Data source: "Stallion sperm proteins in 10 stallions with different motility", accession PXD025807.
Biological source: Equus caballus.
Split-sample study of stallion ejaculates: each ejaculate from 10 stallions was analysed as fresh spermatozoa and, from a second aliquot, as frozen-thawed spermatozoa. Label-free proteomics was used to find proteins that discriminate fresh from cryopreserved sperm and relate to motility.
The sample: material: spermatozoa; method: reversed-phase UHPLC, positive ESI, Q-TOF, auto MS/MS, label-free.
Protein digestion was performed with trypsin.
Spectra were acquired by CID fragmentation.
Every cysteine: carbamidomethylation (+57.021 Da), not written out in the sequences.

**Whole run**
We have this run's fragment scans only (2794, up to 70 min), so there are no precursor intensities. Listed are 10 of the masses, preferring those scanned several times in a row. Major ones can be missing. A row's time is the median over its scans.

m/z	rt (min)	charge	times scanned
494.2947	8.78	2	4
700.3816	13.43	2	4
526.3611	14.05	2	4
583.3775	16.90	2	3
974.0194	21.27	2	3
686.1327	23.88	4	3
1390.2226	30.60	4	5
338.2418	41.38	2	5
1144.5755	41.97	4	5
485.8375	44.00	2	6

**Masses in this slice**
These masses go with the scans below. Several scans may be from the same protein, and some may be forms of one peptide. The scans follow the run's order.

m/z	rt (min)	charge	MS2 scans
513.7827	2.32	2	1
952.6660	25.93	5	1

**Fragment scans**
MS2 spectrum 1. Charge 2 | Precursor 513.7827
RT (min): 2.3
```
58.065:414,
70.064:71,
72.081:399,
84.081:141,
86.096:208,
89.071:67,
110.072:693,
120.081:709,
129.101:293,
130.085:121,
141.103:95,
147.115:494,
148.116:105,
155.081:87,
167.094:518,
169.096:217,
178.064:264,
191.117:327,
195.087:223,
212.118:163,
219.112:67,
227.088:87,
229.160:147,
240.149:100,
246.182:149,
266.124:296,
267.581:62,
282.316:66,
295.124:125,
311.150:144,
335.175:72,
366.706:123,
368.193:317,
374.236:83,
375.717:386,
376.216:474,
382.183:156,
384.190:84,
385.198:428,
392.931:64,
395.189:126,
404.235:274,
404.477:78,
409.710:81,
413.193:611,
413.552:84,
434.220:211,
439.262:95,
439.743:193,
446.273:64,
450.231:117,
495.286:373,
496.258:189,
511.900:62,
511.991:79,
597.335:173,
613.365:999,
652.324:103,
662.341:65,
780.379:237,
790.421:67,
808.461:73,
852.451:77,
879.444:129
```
Putative IDs: unassigned

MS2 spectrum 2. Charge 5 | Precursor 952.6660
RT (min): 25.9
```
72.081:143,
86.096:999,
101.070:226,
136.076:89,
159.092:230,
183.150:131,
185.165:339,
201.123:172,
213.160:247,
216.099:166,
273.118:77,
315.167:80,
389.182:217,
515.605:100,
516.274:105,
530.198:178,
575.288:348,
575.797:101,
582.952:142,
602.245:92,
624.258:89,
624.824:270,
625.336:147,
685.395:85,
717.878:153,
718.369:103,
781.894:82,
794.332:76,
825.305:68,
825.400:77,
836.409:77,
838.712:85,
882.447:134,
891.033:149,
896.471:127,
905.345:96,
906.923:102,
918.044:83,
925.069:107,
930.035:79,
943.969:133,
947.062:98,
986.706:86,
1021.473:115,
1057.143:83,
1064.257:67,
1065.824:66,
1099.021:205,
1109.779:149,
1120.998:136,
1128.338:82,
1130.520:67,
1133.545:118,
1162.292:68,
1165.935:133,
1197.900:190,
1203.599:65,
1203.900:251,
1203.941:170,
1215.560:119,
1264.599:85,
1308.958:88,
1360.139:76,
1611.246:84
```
Putative IDs: unassigned

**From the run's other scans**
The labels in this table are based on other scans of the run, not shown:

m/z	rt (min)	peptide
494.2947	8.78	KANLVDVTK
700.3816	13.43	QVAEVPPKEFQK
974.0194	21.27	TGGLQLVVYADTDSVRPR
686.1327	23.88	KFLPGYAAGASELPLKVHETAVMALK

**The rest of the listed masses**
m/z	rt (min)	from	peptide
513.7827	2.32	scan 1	no label
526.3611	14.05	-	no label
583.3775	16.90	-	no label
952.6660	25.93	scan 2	no label
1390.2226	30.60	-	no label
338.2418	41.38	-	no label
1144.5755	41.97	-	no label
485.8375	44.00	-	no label